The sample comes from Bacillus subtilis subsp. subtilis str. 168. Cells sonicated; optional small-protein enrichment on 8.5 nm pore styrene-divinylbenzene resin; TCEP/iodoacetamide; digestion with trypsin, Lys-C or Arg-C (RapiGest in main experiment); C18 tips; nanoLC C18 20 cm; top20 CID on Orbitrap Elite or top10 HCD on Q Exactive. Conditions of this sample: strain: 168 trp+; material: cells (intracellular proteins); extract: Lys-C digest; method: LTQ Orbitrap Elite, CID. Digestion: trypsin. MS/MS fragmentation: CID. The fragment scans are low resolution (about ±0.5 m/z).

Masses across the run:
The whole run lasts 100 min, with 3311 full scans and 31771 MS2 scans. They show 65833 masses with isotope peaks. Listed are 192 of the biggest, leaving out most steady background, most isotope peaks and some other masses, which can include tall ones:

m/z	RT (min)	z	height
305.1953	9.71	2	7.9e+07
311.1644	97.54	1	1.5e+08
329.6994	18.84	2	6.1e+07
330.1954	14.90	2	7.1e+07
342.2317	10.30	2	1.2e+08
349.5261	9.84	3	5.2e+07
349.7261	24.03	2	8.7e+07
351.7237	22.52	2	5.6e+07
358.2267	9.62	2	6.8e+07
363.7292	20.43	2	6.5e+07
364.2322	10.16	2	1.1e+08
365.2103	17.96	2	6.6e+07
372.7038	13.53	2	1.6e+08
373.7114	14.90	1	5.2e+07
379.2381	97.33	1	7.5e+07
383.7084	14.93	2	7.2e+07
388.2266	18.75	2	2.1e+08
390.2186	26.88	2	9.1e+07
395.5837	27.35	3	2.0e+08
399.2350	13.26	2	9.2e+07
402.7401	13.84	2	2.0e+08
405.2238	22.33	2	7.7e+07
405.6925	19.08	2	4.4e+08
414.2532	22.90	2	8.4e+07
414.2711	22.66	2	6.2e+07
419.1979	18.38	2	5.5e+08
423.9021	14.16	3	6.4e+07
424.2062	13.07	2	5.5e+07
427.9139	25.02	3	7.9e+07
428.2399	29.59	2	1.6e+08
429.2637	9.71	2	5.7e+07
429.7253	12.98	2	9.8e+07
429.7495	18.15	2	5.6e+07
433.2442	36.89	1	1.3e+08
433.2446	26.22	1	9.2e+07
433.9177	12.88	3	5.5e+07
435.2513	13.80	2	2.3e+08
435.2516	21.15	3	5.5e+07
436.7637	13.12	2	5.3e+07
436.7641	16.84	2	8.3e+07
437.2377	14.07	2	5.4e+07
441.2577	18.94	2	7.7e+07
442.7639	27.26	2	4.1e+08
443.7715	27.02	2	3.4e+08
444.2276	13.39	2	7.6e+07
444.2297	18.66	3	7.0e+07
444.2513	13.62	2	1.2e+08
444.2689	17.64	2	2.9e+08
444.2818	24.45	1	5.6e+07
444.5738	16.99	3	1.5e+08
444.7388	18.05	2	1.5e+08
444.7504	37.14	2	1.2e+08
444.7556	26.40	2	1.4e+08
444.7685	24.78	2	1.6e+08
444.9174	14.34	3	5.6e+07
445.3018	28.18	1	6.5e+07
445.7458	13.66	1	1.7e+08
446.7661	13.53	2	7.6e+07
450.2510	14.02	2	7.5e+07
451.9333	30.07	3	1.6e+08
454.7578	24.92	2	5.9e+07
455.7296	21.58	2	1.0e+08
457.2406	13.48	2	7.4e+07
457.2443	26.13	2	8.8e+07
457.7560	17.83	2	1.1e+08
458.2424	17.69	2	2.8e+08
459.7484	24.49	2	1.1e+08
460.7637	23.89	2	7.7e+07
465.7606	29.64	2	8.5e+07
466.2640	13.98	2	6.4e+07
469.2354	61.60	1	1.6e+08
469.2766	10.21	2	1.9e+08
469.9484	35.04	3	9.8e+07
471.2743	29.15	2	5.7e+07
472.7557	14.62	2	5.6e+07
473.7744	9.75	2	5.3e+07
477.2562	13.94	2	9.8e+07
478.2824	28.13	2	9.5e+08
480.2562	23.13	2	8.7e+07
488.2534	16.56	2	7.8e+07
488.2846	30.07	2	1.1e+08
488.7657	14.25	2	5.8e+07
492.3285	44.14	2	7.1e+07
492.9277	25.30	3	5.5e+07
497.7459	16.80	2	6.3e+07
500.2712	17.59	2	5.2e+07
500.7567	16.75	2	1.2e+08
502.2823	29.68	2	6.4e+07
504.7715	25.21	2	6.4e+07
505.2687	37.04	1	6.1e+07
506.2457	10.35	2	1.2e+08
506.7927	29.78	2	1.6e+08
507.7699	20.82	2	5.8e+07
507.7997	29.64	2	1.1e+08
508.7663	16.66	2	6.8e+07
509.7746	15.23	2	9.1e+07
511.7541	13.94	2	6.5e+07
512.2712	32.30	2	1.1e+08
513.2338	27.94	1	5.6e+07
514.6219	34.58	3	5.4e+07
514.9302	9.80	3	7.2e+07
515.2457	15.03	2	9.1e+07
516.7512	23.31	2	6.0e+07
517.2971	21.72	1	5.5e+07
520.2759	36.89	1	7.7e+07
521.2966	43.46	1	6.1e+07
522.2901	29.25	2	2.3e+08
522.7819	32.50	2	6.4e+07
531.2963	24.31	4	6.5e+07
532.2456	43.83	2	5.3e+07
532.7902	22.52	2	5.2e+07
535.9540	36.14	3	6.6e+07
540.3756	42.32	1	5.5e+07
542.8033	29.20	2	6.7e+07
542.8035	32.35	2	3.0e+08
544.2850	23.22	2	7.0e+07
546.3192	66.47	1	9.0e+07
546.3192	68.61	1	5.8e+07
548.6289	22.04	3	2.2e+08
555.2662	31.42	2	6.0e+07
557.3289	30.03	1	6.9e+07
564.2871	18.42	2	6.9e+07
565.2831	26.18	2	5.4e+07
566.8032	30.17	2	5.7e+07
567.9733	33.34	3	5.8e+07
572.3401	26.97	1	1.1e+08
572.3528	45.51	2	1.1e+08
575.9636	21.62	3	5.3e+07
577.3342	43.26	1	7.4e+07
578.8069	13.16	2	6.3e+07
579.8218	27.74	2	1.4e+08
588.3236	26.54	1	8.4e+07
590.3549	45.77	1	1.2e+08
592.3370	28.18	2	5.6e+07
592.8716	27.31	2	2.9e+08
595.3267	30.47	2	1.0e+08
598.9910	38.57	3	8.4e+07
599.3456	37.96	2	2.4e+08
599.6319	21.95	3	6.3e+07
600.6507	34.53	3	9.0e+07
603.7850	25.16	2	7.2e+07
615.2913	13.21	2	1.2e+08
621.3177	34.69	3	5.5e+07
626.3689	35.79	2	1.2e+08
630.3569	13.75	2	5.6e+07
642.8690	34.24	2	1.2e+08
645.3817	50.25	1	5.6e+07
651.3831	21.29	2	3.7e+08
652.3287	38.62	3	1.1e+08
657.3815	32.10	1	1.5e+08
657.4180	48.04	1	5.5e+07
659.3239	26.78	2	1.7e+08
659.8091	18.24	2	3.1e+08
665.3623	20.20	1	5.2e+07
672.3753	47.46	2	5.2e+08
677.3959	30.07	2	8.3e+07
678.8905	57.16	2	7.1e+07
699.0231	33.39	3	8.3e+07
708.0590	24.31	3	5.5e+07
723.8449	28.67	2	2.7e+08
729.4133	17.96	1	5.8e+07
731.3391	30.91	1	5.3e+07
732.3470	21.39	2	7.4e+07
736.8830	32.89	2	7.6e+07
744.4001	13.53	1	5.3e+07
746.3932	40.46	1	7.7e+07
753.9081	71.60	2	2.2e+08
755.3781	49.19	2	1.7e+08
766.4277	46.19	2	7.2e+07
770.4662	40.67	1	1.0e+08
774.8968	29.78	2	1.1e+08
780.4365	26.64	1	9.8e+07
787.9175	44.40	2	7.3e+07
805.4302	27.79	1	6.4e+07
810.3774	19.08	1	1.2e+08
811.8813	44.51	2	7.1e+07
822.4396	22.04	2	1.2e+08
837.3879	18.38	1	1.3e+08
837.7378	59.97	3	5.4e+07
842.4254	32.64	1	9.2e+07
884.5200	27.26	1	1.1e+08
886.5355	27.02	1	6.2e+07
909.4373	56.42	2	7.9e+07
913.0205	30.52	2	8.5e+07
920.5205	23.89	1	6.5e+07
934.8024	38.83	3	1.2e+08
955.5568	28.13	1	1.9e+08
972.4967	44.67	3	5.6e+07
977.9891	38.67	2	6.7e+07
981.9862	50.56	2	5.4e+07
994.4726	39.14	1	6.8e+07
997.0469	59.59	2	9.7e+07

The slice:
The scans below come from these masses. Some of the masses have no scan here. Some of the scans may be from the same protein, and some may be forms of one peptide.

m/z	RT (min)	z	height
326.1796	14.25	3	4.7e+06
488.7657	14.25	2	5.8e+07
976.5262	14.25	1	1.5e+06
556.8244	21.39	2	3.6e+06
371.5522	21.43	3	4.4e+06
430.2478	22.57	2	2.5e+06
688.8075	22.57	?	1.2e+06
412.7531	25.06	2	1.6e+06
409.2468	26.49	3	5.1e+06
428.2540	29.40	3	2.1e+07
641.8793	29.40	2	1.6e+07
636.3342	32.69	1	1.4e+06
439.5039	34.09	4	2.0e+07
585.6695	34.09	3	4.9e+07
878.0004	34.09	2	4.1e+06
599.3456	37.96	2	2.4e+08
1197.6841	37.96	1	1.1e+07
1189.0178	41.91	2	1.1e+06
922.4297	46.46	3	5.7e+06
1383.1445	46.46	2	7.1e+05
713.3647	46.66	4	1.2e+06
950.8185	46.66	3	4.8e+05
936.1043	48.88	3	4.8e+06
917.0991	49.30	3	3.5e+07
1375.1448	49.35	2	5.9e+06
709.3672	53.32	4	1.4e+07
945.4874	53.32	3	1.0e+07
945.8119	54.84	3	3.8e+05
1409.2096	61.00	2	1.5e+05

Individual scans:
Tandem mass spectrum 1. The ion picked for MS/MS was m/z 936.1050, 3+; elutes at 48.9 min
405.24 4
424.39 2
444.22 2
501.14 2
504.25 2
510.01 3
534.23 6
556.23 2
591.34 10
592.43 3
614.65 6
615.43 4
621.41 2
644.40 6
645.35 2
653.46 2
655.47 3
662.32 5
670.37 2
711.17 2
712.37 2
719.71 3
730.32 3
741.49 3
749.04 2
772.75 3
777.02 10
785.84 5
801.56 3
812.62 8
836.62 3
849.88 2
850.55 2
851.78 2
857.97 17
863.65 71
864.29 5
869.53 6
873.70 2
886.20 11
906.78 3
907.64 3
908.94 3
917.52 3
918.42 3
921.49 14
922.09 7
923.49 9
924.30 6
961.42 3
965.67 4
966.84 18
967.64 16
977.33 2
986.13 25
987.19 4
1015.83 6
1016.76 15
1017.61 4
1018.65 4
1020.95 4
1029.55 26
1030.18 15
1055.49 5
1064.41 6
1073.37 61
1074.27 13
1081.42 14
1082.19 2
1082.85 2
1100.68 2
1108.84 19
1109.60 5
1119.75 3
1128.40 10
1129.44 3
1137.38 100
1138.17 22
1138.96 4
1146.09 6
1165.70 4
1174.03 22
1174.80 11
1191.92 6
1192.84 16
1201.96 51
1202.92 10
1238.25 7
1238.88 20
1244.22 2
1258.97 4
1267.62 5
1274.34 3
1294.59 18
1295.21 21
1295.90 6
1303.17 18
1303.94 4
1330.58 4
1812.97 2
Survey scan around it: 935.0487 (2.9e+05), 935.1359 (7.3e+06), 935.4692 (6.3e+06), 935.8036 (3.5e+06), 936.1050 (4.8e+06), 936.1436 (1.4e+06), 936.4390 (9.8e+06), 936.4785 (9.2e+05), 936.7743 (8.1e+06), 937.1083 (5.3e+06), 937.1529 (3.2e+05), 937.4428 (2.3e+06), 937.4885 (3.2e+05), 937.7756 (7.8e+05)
Fragment annotation: y12^2 at 777.02, y13^2 at 812.62, y14^2 at 886.20, y15^2 at 921.49, y16^2 at 986.13, y17^2 at 1029.55, y18^2 at 1073.37, y20^2 at 1137.38, y21^2 at 1201.96, y22^2 at 1294.59, y22^3 at 863.65, b3 at 405.24, b4 at 534.23, b6 at 662.32, b23^2 at 1330.58, y21-H2O^2 at 1192.84, y5 or b5 at 591.34, y19^2 or b19^2 at 1108.84
Interpretation: SMWEGASSEAFADQYEQLK[Carbamidomethyl]PSFIK (possible, 55%); SMWEGASSEAFADQYE[Carbamidomethyl]QLKPSFIK (unlikely, 15%); anything else (unlikely, 30%)
From: Protein YukE (yukE, C0SP85), if the peptide is right

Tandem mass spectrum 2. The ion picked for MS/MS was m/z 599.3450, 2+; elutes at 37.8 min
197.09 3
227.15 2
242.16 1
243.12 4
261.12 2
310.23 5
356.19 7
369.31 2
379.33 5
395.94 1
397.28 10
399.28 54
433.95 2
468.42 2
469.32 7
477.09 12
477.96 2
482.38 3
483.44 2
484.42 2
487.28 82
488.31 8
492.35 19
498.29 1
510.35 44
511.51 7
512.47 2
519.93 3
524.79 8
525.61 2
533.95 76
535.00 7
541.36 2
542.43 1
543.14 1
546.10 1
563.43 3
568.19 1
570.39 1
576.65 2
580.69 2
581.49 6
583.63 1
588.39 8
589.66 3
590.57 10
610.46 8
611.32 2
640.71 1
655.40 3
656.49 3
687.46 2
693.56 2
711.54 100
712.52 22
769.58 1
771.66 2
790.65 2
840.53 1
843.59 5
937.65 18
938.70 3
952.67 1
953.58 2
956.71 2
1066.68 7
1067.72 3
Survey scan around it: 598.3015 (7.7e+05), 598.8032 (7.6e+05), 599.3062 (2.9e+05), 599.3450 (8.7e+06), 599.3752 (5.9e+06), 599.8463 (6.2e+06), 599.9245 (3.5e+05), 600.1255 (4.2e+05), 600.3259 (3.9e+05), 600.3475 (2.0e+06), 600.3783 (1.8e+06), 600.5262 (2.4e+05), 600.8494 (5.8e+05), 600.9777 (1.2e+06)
Fragment annotation: y4 at 487.28, y5 at 588.39, y6 at 687.46, y7 at 843.59, b6 at 610.46, b7 at 711.54, b9 at 937.65, b10 at 1066.68, b10^2 at 533.95, y2-H2O at 243.12, b7-H2O at 693.56, parent-H2O^2 at 590.57, y4 M+1 at 488.31, b6 M+1 at 611.32, b7 M+1 at 712.52, b10 M+1 at 1067.72
Interpretation: AGLIRVTPEEL (confident, 99%)
From: Protein YukE (yukE, C0SP85)

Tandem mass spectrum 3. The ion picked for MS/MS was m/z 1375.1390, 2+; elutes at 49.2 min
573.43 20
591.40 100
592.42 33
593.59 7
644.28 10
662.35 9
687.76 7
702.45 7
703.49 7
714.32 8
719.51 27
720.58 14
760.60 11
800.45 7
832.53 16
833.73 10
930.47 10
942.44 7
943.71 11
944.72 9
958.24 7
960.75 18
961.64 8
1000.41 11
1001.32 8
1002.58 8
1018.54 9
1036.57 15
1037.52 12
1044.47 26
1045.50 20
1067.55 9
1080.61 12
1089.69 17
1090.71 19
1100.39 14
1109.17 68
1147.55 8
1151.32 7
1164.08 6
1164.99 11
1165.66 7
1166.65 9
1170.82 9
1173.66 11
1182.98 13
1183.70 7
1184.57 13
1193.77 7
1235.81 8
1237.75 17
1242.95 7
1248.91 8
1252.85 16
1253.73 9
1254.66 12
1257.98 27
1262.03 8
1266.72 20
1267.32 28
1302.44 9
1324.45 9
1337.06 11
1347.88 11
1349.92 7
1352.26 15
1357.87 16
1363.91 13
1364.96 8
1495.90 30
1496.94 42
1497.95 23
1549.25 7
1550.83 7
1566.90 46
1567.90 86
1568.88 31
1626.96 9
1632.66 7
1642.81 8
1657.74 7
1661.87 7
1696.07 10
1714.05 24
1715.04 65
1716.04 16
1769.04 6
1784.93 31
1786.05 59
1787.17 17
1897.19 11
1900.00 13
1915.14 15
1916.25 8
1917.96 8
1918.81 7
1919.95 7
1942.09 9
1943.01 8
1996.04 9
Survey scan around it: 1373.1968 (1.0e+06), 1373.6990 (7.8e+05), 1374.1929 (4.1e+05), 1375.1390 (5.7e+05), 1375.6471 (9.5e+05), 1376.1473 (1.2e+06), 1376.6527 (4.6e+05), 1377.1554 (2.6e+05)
Fragment annotation: y6 at 719.51, y7 at 832.53, y8 at 960.75, y9 at 1089.69, y10 at 1252.85, y12 at 1495.90, y13 at 1566.90, y14 at 1714.05, y15 at 1784.93, b6 at 662.35, b10 at 1036.57, b11 at 1183.70, b12 at 1254.66, b17 at 1917.96, y6-NH3 at 702.45, y8-NH3 at 943.71, y10-NH3 at 1235.81, y11-NH3 at 1363.91, b6-H2O at 644.28, b10-H2O at 1018.54, b11-H2O at 1165.66, b15-H2O at 1642.81, a15 at 1632.66, b5-H2O or y5-H2O at 573.43, y5 or b5 at 591.40, y6 M+1 at 720.58, y8 M+1 at 961.64, b10 M+1 at 1037.52, y10 M+1 at 1253.73, y11-NH3 M+1 at 1364.96, b17 M+1 at 1918.81
Interpretation: SMWEGASSEAFADQYEQLKPSFIK (confident, 99%)
From: Protein YukE (yukE, C0SP85)

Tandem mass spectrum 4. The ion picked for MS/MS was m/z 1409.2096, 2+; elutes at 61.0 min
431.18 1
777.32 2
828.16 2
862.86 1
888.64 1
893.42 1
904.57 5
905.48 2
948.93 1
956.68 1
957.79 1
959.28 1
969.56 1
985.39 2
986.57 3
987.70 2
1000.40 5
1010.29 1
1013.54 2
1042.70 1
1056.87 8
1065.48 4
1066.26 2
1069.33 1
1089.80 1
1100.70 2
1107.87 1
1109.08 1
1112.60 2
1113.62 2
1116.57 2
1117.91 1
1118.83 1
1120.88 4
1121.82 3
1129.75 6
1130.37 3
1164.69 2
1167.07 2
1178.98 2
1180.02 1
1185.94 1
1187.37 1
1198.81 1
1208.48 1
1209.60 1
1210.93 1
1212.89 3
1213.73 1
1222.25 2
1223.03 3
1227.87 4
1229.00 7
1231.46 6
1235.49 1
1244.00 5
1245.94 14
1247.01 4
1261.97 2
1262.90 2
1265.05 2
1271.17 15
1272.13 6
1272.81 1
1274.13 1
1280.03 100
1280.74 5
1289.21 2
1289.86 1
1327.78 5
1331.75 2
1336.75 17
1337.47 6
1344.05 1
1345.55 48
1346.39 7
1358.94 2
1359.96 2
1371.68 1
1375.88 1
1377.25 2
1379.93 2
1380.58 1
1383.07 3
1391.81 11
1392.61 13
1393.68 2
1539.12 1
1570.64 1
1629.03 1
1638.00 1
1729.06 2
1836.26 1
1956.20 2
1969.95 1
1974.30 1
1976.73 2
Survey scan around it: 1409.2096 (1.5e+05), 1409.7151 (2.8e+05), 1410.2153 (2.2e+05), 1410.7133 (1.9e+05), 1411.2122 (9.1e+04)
Fragment annotation: y10 at 1245.94, y19^2 at 1129.75, y21^2 at 1244.00, b8 at 904.57, b18^2 at 1056.87, b21^2 at 1222.25, b22^2 at 1280.03, y10-H2O at 1227.87, b9-NH3 at 986.57, b8 M+1 at 905.48, b9-NH3 M+1 at 987.70, y10 M+1 at 1247.01
Interpretation: [Gln->pyro-Glu]-QYGVESQEVLNQVDRLNRMISDLK (confident, 99%)
From: Protein YukE (yukE, C0SP85)

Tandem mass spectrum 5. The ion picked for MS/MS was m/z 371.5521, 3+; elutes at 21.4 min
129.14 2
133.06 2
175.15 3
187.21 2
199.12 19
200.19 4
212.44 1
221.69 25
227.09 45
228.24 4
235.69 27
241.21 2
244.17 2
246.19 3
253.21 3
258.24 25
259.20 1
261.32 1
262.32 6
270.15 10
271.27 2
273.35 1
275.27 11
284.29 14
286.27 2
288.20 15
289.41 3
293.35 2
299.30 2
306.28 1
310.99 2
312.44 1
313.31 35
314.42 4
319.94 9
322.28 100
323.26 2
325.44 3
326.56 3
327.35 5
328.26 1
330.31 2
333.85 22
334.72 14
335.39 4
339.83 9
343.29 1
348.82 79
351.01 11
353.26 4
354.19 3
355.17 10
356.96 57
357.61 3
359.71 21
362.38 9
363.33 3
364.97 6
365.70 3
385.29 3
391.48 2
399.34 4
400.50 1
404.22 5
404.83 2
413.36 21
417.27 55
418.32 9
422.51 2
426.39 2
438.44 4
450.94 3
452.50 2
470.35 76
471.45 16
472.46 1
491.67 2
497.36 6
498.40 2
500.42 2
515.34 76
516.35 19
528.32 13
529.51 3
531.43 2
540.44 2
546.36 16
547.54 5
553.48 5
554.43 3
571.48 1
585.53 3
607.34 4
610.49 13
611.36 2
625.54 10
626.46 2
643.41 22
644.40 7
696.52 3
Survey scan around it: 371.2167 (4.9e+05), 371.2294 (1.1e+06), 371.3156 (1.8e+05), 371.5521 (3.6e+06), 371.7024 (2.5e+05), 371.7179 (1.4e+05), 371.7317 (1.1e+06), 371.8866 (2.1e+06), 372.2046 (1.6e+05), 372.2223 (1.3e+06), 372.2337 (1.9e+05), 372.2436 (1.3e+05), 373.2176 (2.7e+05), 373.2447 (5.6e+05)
Fragment annotation: y1 at 175.15, y2 at 288.20, y3 at 417.27, y4 at 546.36, y5 at 643.41, y5^2 at 322.28, b4 at 470.35, b4^2 at 235.69, b5^2 at 284.29, b6 at 696.52, b6^2 at 348.82, y4-H2O at 528.32, y5-H2O^2 at 313.31, b2-NH3 at 253.21, b5-H2O^2 at 275.27, b6-H2O^2 at 339.83, b2 or y2-H2O at 270.15, b7^2 or y7-H2O^2 at 413.36, y3 M+1 at 418.32, b4 M+1 at 471.45, y4-H2O M+1 at 529.51, y4 M+1 at 547.54, y5 M+1 at 644.40
Interpretation: IRVTPEELR (confident, 99%)
From: Protein YukE (yukE, C0SP85)

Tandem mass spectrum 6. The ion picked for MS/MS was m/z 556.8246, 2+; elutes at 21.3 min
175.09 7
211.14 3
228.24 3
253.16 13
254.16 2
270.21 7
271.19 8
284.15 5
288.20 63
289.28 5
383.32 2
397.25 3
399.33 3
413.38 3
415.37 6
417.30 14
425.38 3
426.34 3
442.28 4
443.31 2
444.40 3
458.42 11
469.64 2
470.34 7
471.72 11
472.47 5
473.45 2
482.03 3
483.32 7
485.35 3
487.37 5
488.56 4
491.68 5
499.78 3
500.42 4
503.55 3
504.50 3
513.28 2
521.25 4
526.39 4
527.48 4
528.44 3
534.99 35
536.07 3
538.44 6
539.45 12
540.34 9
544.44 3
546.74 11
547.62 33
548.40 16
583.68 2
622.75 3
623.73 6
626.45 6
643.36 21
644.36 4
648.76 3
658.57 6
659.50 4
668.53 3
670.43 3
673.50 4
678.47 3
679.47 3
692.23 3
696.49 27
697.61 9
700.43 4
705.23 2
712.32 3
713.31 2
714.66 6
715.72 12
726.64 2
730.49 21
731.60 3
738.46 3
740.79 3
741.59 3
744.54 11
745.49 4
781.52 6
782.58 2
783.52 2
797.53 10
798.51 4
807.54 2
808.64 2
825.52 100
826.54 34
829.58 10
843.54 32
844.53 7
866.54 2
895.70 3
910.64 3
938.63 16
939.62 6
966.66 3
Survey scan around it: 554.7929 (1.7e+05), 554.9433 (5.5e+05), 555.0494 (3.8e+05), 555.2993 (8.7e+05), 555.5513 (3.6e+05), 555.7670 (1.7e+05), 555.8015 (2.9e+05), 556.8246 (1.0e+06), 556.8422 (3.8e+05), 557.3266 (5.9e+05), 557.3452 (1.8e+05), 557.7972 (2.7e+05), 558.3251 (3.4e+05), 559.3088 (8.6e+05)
The same neutral mass as scan 5, in a different charge state and at about the same time. The peaks in common include scan 5's b4, b6, y1, y2, y3 and y5.
Fragment annotation: y1 at 175.09, y2 at 288.20, y3 at 417.30, y5 at 643.36, y6 at 744.54, y7 at 843.54, b4 at 470.34, b6 at 696.49, b7 at 825.52, b8 at 938.63, y3-H2O at 399.33, b2-NH3 at 253.16, b6-H2O at 678.47, b6-NH3 at 679.47, b7-H2O at 807.54, a5 at 539.45, a7 at 797.53, parent-H2O^2 at 547.62, y5 M+1 at 644.36, b6 M+1 at 697.61, y6 M+1 at 745.49, b7 M+1 at 826.54, y7 M+1 at 844.53, b8 M+1 at 939.62
Interpretation: IRVTPEELR (confident, 99%)
From: Protein YukE (yukE, C0SP85)

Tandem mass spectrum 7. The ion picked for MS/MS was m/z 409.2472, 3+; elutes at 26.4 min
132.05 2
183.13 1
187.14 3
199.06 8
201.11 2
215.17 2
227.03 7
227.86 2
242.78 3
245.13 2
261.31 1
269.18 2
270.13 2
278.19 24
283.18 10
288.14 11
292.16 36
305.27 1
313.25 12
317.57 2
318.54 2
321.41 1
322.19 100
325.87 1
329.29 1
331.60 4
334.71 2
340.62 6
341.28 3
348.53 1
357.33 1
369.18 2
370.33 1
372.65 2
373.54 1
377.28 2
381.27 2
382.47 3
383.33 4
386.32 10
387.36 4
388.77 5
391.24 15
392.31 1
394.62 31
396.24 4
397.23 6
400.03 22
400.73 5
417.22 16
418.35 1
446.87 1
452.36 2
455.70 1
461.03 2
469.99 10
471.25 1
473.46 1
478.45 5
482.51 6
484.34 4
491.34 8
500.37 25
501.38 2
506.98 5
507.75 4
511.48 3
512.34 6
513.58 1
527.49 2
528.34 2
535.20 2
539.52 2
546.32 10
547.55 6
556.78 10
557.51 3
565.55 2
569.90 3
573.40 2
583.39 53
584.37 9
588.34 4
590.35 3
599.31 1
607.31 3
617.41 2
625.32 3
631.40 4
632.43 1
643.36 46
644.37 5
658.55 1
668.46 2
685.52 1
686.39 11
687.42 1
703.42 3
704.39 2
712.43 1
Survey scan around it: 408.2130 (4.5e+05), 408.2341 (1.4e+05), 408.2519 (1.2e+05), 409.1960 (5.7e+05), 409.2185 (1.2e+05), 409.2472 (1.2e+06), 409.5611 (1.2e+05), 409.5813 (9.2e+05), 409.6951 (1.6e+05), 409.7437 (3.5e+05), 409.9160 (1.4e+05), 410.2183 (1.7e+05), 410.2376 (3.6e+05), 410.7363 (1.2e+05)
Against scan 6, the neutral mass is about 113.09 Da heavier. Recurring here: that scan's y2, y3 and y5. Moved by the same mass: that scan's b4 to 583.39 (b5 here).
Fragment annotation: y2 at 288.14, y3 at 417.22, y4 at 546.32, y5 at 643.36, y5^2 at 322.19, y6^2 at 372.65, y8^2 at 500.37, y9^2 at 556.78, b3 at 383.33, b5 at 583.39, b5^2 at 292.16, b8^2 at 469.99, y5-H2O^2 at 313.25, b5-H2O^2 at 283.18, y3 M+1 at 418.35, b5 M+1 at 584.37, y5 M+1 at 644.37
Interpretation: LIRVTPEELR (confident, 99%)
From: Protein YukE (yukE, C0SP85)

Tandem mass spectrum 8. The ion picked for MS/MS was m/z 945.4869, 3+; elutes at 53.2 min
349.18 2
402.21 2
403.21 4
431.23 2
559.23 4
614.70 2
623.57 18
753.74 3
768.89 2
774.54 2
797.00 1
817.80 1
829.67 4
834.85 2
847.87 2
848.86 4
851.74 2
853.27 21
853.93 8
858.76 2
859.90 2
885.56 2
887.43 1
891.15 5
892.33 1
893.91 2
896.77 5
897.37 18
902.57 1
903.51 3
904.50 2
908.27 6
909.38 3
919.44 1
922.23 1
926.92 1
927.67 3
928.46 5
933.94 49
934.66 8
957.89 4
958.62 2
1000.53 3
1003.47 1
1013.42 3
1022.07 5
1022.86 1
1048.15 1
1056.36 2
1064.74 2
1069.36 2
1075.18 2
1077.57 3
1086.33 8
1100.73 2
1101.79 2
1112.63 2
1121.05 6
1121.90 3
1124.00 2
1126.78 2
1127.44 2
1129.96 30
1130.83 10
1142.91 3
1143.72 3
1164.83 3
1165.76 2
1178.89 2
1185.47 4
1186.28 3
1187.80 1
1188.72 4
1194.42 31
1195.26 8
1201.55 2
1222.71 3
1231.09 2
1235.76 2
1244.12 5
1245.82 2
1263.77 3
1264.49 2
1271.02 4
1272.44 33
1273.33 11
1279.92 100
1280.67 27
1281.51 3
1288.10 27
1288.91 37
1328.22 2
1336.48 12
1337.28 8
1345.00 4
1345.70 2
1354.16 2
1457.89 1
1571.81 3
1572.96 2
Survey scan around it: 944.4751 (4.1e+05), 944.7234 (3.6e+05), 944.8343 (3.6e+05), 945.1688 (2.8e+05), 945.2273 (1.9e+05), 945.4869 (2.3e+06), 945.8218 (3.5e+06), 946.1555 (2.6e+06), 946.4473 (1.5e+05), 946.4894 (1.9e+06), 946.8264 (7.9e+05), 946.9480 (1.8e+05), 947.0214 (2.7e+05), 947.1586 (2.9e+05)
Against scan 4, this peptide measures about 17.03 Da heavier. Recurring here: that scan's y10 and y19^2. Shifted by that mass, divided by the ion's charge: scan 4's b22^2 to 1288.10.
Fragment annotation: y10 at 1245.82, y10^2 at 623.57, y15^2 at 908.27, y17^2 at 1022.07, y18^2 at 1086.33, y19^2 at 1129.96, y20^2 at 1194.42, y22^2 at 1272.44, b22^2 at 1288.10, b4-NH3 at 431.23, b5-H2O at 559.23, b14-H2O at 1571.81, b22-H2O^3 at 853.27, b23-NH3^2 at 1336.48, b14-H2O M+1 at 1572.96
Interpretation: QYGVESQEVLNQVDRLNRMISDLK (confident, 99%)
From: Protein YukE (yukE, C0SP85)

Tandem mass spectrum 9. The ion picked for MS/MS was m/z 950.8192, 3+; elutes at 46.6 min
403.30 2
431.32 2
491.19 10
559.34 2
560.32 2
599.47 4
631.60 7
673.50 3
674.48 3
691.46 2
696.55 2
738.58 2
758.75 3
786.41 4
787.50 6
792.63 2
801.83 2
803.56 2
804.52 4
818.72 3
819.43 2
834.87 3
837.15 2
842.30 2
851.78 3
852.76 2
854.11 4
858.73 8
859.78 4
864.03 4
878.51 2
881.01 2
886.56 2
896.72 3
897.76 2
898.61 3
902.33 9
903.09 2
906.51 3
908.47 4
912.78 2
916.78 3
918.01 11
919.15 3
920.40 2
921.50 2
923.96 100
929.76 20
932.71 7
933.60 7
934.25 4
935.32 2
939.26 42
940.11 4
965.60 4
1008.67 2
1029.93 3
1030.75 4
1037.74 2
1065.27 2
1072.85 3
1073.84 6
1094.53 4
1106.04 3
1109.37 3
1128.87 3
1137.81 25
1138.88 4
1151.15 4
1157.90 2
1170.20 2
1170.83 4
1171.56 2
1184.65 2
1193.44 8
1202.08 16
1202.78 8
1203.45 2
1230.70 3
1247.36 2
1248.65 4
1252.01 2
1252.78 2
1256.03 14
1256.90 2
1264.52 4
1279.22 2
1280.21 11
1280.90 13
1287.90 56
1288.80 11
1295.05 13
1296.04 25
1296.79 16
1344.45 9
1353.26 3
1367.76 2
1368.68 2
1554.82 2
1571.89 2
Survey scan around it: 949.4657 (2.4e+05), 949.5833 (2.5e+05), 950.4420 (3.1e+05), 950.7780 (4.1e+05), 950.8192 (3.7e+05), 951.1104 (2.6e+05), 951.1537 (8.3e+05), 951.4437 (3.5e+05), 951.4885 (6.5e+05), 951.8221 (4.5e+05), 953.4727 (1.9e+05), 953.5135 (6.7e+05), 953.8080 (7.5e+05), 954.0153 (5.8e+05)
Relative to scan 8, the neutral mass is about 16.00 Da heavier. Moved by the same mass, divided by the ion's charge: scan 8's b22^2 to 1296.04, y19^2 to 1137.81, y20^2 to 1202.08, y22^2 to 1280.21.
Fragment annotation: y7 at 878.51, y16^2 at 965.60, y19^2 at 1137.81, y20^2 at 1202.08, y22^2 at 1280.21, b16^2 at 929.76, b22^2 at 1296.04, b5-H2O at 559.34, b23^3 or y23-H2O^3 at 902.33, y20-H2O^2 or y20-NH3^2 at 1193.44
Interpretation: QYGVESQEVLNQVDRLNRM[Oxidation]ISDLK (confident, 99%)
From: Protein YukE (yukE, C0SP85)

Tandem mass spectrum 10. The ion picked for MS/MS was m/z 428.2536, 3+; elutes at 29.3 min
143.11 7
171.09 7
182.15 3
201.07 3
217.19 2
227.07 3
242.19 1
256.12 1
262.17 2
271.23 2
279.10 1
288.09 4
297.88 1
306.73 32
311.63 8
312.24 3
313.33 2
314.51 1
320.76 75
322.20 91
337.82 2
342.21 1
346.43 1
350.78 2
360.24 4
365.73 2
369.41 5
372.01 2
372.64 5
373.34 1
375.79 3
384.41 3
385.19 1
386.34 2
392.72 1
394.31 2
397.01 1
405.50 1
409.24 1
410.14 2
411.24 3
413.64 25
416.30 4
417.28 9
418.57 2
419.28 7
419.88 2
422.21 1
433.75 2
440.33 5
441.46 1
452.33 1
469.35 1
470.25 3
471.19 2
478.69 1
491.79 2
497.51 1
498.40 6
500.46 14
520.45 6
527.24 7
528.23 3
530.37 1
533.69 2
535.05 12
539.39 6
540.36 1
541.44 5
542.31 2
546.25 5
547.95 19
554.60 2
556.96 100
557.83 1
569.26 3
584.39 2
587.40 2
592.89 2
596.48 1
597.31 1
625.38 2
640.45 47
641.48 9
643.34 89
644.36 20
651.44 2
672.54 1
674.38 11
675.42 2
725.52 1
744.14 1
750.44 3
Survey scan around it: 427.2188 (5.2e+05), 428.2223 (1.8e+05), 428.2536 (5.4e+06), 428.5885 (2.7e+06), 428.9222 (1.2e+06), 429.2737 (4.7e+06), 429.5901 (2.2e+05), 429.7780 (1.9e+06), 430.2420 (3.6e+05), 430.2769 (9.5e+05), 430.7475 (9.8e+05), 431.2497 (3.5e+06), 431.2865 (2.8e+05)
Relative to scan 7, this peptide measures about 57.02 Da heavier. Shared peaks include scan 7's y3, y4, y5, y5^2, y8^2 and y9^2. Shifted by that mass, divided by the ion's charge: scan 7's b3 to 440.33 (b4 here), b5 to 640.45 (b6 here), b5^2 to 320.76 (b6^2 here), b8^2 to 498.40 (b9^2 here).
Fragment annotation: y3 at 417.28, y4 at 546.25, y5 at 643.34, y5^2 at 322.20, y8^2 at 500.46, y9^2 at 556.96, b2 at 171.09, b4 at 440.33, b5 at 539.39, b6 at 640.45, b6^2 at 320.76, b7^2 at 369.41, b9^2 at 498.40, y5-H2O at 625.38, y9-H2O^2 at 547.95, b6-H2O^2 at 311.63, a2 at 143.11, y7-NH3^2 or y7-H2O^2 at 413.64, b4 M+1 at 441.46, b5 M+1 at 540.36, b6 M+1 at 641.48, y5 M+1 at 644.36
Interpretation: GLIRVTPEELR (confident, 99%)
From: Protein YukE (yukE, C0SP85)

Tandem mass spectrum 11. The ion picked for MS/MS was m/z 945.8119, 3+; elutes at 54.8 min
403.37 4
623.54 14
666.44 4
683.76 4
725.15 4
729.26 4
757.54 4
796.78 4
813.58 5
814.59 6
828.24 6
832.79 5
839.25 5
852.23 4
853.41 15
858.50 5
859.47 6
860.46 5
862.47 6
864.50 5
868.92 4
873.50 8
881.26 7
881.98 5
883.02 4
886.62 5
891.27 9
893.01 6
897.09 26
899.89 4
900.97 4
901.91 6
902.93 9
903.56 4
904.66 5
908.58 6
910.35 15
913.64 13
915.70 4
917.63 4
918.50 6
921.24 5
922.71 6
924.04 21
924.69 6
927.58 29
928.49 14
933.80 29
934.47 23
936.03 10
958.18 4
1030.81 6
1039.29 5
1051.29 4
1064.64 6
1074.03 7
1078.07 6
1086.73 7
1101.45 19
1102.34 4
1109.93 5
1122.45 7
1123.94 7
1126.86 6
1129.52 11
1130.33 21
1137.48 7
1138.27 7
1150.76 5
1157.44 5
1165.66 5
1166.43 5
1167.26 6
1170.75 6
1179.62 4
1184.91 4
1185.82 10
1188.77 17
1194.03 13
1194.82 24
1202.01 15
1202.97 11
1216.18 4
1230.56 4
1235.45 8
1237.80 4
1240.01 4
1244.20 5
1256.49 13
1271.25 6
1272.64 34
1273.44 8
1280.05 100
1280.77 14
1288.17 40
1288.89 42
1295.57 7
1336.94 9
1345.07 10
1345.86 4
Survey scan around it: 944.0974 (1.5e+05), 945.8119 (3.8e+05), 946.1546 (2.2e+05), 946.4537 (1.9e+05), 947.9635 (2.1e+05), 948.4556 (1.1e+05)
Fragment annotation: y7 at 862.47, y19^2 at 1130.33, y20^2 at 1194.82, y22^2 at 1272.64, b15^2 at 873.50, b22^2 at 1288.89, y20-H2O^2 at 1185.82, b22-H2O^2 or b22-NH3^2 at 1280.05
Interpretation: QYGVESQEVLNQVDRLN[Deamidated]RMISDLK (possible, 40%); QYGVESQEVLNQ[Deamidated]VDRLNRMISDLK (unlikely, 20%); QYGVESQEVLN[Deamidated]QVDRLNRMISDLK (unlikely, 20%); anything else (unlikely, 20%)
From: Protein YukE (yukE, C0SP85), if the peptide is right

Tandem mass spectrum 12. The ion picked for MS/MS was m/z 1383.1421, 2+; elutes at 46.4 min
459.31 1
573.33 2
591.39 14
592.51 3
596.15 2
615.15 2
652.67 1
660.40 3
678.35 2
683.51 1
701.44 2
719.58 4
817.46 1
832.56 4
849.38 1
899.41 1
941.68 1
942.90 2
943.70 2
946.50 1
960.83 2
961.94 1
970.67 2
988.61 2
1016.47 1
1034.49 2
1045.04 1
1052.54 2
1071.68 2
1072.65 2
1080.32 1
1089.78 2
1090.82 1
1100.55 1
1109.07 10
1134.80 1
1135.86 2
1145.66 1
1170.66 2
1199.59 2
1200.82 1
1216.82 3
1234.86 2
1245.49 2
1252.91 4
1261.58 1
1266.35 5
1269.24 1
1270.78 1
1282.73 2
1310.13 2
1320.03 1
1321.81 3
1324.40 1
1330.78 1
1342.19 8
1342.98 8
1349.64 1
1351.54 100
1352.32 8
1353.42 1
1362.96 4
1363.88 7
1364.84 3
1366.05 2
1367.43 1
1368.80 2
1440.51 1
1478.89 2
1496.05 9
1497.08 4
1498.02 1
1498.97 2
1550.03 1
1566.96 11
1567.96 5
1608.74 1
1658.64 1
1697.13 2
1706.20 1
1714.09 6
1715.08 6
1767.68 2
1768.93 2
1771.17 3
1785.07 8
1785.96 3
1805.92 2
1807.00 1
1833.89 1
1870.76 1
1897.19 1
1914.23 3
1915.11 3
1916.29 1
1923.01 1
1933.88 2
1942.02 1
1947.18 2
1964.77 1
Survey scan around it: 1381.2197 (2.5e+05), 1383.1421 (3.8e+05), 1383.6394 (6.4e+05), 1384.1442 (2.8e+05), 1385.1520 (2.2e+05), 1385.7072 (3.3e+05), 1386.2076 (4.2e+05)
Relative to scan 3, this peptide measures about 16.01 Da heavier. The peaks in common include scan 3's y6, y7, y10, y12, y13, y14 and y15. Shifted by that mass: scan 3's b10 to 1052.54.
Fragment annotation: y5 at 591.39, y6 at 719.58, y7 at 832.56, y10 at 1252.91, y12 at 1496.05, y13 at 1566.96, y14 at 1714.09, y15 at 1785.07, y16 at 1914.23, y22^2 at 1266.35, b10 at 1052.54, y6-H2O at 701.44, y8-NH3 at 943.70, y10-H2O at 1234.86, y11-H2O at 1362.96, y11-NH3 at 1363.88, b6-H2O at 660.40, b10-H2O at 1034.49, y5 M+1 at 592.51, y11-NH3 M+1 at 1364.84, y12 M+1 at 1497.08, y13 M+1 at 1567.96, y14 M+1 at 1715.08, y15 M+1 at 1785.96, y16 M+1 at 1915.11
Interpretation: SM[Oxidation]WEGASSEAFADQYEQLKPSFIK (confident, 98%)
From: Protein YukE (yukE, C0SP85)

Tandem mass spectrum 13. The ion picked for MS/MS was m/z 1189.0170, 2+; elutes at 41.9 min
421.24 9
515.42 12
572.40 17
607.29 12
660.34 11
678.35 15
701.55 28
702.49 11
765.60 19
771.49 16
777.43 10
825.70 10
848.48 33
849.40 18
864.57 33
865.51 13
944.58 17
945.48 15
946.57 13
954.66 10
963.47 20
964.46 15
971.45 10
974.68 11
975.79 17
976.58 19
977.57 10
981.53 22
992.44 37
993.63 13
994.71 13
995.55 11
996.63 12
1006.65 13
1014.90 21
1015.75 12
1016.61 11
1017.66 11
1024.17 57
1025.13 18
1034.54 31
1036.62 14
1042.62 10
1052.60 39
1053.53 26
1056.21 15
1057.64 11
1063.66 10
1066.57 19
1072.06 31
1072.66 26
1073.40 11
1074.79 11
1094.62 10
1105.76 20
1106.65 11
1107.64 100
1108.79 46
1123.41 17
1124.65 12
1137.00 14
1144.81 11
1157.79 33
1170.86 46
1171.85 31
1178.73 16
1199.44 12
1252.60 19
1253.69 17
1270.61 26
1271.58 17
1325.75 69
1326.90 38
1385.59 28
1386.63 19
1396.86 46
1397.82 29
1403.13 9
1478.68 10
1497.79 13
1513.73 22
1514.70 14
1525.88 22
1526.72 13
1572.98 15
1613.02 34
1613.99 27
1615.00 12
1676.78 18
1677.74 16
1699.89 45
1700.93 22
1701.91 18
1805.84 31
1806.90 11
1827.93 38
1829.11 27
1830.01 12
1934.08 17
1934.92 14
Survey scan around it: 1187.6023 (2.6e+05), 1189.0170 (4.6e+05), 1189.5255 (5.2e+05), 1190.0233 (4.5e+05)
Relative to scan 12, this peptide measures about 388.25 Da lighter. The peaks in common include scan 12's b10. Moved by the same mass: scan 12's y10 to 864.57 (y7 here), y12 to 1107.64 (y9 here), y13 to 1178.73 (y10 here), y14 to 1325.75 (y11 here), y15 to 1396.86 (y12 here).
Fragment annotation: y5 at 572.40, y6 at 701.55, y7 at 864.57, y8 at 992.44, y9 at 1107.64, y10 at 1178.73, y11 at 1325.75, y12 at 1396.86, y13 at 1525.88, y14 at 1613.02, y15 at 1699.89, y17 at 1827.93, y19^2 at 1072.06, b3 at 421.24, b5 at 607.29, b6 at 678.35, b9 at 981.53, b10 at 1052.60, b11 at 1199.44, b12 at 1270.61, b13 at 1385.59, b14 at 1513.73, b15 at 1676.78, b16 at 1805.84, b6-H2O at 660.34, b9-H2O at 963.47, b10-H2O at 1034.54, b12-H2O at 1252.60, y6 M+1 at 702.49, y7 M+1 at 865.51, b9-H2O M+1 at 964.46, y8 M+1 at 993.63, b10 M+1 at 1053.53, y9 M+1 at 1108.79, b12-H2O M+1 at 1253.69, b12 M+1 at 1271.58, y11 M+1 at 1326.90, b13 M+1 at 1386.63, y12 M+1 at 1397.82, b14 M+1 at 1514.70, y13 M+1 at 1526.72, y14 M+1 at 1613.99, b15 M+1 at 1677.74, y15 M+1 at 1700.93, b16 M+1 at 1806.90, y17 M+1 at 1829.11
Interpretation: SM[Oxidation]WEGASSEAFADQYEQLKPS (confident, 98%)
From: Protein YukE (yukE, C0SP85)

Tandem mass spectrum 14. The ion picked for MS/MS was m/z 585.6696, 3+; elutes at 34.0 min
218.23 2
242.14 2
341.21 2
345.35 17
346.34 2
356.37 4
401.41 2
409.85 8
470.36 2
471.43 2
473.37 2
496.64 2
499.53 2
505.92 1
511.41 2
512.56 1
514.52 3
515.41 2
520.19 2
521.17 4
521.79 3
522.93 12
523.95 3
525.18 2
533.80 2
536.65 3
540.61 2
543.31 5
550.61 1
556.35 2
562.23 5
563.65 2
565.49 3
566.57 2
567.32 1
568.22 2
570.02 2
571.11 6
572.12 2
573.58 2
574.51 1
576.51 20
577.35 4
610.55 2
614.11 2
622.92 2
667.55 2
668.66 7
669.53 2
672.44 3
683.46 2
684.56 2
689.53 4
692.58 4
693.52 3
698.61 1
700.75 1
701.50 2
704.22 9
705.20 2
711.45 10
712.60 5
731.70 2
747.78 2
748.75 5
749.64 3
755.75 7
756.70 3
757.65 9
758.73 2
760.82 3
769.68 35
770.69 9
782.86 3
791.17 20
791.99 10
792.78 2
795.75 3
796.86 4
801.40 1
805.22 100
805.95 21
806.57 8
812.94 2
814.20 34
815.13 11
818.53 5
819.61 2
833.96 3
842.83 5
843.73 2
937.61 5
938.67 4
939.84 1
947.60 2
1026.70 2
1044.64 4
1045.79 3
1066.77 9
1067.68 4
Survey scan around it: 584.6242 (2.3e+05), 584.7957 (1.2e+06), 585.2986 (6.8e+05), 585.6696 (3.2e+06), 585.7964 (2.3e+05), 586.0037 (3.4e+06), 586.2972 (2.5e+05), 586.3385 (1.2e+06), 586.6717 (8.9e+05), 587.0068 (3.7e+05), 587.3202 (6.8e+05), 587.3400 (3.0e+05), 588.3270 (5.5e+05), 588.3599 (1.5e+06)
Compared with scan 2, this peptide measures about 557.31 Da heavier. The peaks in common include that scan's b7, b9 and b10. Moved by the same mass: scan 2's y4 to 1044.64 (y9 here).
Fragment annotation: y5 at 576.51, y6 at 689.53, y6^2 at 345.35, y7 at 818.53, y9 at 1044.64, y9^2 at 522.93, y10^2 at 573.58, y11^2 at 622.92, y13^2 at 757.65, y14^2 at 814.20, b5 at 511.41, b7 at 711.45, b9 at 937.61, b10 at 1066.77, b12^2 at 668.66, b13^2 at 704.22, b14^2 at 769.68, b15^2 at 805.22, y5 M+1 at 577.35, b7 M+1 at 712.60, y7 M+1 at 819.61, b9 M+1 at 938.67, y9 M+1 at 1045.79, b10 M+1 at 1067.68
Interpretation: AGLIRVTPEELRAMAK (confident, 99%)
From: Protein YukE (yukE, C0SP85)

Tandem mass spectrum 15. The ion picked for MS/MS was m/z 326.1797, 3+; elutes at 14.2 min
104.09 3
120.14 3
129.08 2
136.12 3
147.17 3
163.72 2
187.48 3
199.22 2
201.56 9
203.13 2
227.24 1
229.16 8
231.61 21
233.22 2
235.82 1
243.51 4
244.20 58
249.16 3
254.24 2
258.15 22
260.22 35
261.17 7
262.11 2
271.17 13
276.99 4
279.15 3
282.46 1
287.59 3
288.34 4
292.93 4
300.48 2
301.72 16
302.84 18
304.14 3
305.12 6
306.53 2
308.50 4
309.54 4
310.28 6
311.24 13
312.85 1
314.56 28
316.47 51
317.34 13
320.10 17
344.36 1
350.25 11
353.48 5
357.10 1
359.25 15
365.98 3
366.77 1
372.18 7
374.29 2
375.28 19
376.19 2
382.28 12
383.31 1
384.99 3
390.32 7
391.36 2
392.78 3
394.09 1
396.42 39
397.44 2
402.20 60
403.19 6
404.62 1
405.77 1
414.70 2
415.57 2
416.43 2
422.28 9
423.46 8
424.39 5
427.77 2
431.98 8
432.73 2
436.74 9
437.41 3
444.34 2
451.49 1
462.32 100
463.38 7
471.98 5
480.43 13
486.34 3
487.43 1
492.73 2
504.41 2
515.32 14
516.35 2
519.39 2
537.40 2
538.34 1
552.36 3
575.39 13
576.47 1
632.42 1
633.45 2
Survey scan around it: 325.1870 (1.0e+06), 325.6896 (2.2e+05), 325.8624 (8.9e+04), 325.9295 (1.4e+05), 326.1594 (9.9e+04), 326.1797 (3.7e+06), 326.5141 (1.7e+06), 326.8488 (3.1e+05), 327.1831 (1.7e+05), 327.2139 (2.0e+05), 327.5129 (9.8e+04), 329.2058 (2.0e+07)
Fragment annotation: y1 at 147.17, y2 at 260.22, y3 at 375.28, y4 at 462.32, y4^2 at 231.61, y5 at 575.39, y7^2 at 431.98, b2 at 271.17, b3 at 402.20, b3^2 at 201.56, b4 at 515.32, b4^2 at 258.15, b5^2 at 301.72, b6^2 at 359.25, b6-H2O^2 at 350.25, imm. M at 104.09, y3 M+1 at 376.19, b3 M+1 at 403.19, y4 M+1 at 463.38, b4 M+1 at 516.35, y5 M+1 at 576.47
Interpretation: NRMISDLK (confident, 99%)
From: Protein YukE (yukE, C0SP85)

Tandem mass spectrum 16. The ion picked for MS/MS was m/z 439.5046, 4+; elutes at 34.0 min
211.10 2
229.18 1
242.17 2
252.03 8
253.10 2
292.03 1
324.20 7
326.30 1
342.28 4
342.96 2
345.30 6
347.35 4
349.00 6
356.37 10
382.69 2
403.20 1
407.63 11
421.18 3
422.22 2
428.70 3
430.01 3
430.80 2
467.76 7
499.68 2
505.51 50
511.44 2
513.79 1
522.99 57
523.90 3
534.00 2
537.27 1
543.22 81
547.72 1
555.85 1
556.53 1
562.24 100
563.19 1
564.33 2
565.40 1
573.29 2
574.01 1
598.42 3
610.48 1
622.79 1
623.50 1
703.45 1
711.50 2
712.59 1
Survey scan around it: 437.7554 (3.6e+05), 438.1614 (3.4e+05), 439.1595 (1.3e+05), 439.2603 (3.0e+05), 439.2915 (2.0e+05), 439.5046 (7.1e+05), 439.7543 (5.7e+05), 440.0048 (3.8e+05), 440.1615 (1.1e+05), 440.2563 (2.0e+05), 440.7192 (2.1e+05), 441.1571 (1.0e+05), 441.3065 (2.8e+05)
The same neutral mass as scan 14, in a different charge state and at about the same time. The peaks in common include that scan's b7, y6^2 and y9^2.
Fragment annotation: y6^2 at 345.30, y9^2 at 522.99, y13^3 at 505.51, y14^3 at 543.22, y15^3 at 562.24, b7 at 711.50, b7^2 at 356.37, b7 M+1 at 712.59
Interpretation: AGLIRVTPEELRAMAK (confident, 99%)
From: Protein YukE (yukE, C0SP85)

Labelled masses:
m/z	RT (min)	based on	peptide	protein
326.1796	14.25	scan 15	NRMISDLK	yukE
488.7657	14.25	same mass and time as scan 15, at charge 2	NRMISDLK	yukE
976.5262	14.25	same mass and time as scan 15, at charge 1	NRMISDLK	yukE
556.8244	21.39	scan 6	IRVTPEELR	yukE
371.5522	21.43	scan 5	IRVTPEELR	yukE
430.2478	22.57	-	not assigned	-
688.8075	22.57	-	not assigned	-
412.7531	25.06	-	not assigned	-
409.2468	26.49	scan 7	LIRVTPEELR	yukE
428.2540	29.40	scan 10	GLIRVTPEELR	yukE
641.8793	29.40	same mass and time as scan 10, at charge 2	GLIRVTPEELR	yukE
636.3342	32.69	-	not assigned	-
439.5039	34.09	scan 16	AGLIRVTPEELRAMAK	yukE
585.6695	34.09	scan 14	AGLIRVTPEELRAMAK	yukE
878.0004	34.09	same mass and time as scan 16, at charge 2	AGLIRVTPEELRAMAK	yukE
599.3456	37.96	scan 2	AGLIRVTPEEL	yukE
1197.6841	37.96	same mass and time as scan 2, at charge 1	AGLIRVTPEEL	yukE
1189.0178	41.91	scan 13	SM[Oxidation]WEGASSEAFADQYEQLKPS	yukE
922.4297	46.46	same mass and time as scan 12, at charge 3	SM[Oxidation]WEGASSEAFADQYEQLKPSFIK	yukE
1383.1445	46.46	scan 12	SM[Oxidation]WEGASSEAFADQYEQLKPSFIK	yukE
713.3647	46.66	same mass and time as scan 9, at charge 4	QYGVESQEVLNQVDRLNRM[Oxidation]ISDLK	yukE
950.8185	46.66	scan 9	QYGVESQEVLNQVDRLNRM[Oxidation]ISDLK	yukE
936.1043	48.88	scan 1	SMWEGASSEAFADQYEQLK[Carbamidomethyl]PSFIK (uncertain)	yukE, if the peptide is right
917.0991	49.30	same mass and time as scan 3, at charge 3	SMWEGASSEAFADQYEQLKPSFIK	yukE
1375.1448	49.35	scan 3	SMWEGASSEAFADQYEQLKPSFIK	yukE
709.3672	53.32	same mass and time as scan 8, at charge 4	QYGVESQEVLNQVDRLNRMISDLK	yukE
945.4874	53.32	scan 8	QYGVESQEVLNQVDRLNRMISDLK	yukE
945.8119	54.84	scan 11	QYGVESQEVLNQVDRLN[Deamidated]RMISDLK (only a guess)	yukE, if the peptide is right
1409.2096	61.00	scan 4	[Gln->pyro-Glu]-QYGVESQEVLNQVDRLNRMISDLK	yukE

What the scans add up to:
- Scans 2, 3, 4, 5, 6, 7, 8, 9, 10, 12, 13, 14, 15 and 16: 9 peptides of Protein YukE (yukE, C0SP85). These scans cover residues 2-65 of its 97 residues. Scans 1 and 11 may belong here too.